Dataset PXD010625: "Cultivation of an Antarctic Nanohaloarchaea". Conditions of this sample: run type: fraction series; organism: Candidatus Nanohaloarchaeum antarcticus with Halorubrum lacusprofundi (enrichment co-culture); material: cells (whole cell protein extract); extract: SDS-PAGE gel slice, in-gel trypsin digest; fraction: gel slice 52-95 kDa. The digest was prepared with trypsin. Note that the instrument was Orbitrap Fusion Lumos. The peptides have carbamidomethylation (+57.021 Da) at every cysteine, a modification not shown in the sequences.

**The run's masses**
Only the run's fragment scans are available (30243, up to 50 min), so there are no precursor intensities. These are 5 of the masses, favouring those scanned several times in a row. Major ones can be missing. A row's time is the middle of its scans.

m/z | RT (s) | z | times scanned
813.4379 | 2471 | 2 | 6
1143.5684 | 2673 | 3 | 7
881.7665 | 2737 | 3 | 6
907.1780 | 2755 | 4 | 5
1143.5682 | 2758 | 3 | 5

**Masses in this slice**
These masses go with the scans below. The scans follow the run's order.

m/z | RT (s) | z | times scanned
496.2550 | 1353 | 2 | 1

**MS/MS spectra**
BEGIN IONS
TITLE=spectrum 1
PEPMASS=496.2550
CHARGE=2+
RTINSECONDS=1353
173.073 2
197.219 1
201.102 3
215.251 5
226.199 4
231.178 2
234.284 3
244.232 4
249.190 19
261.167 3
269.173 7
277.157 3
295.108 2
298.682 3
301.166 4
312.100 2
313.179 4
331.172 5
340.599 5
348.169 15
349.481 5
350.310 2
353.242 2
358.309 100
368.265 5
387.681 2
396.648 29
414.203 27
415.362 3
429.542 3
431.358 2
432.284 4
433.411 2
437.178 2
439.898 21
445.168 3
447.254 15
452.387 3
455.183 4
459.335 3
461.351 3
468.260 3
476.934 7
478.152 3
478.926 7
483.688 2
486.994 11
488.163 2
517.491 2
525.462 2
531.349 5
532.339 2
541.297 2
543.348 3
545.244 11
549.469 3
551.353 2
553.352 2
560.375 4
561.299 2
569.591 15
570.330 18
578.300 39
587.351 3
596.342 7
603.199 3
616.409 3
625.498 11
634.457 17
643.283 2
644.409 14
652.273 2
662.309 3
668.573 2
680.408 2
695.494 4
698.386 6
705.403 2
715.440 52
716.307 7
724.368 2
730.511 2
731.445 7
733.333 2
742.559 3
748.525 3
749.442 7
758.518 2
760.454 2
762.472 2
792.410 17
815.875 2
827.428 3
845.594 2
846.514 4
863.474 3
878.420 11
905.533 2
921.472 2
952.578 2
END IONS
Shortlist:
  LYHMVSNK [firm]
Peak assignments: b2 at 277.157, y3-NH3 at 331.172, b3 at 414.203, y4 at 447.254, b4 at 545.244, y5 at 578.300, y7 at 878.420

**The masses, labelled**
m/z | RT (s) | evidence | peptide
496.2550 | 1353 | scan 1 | LYHMVSNK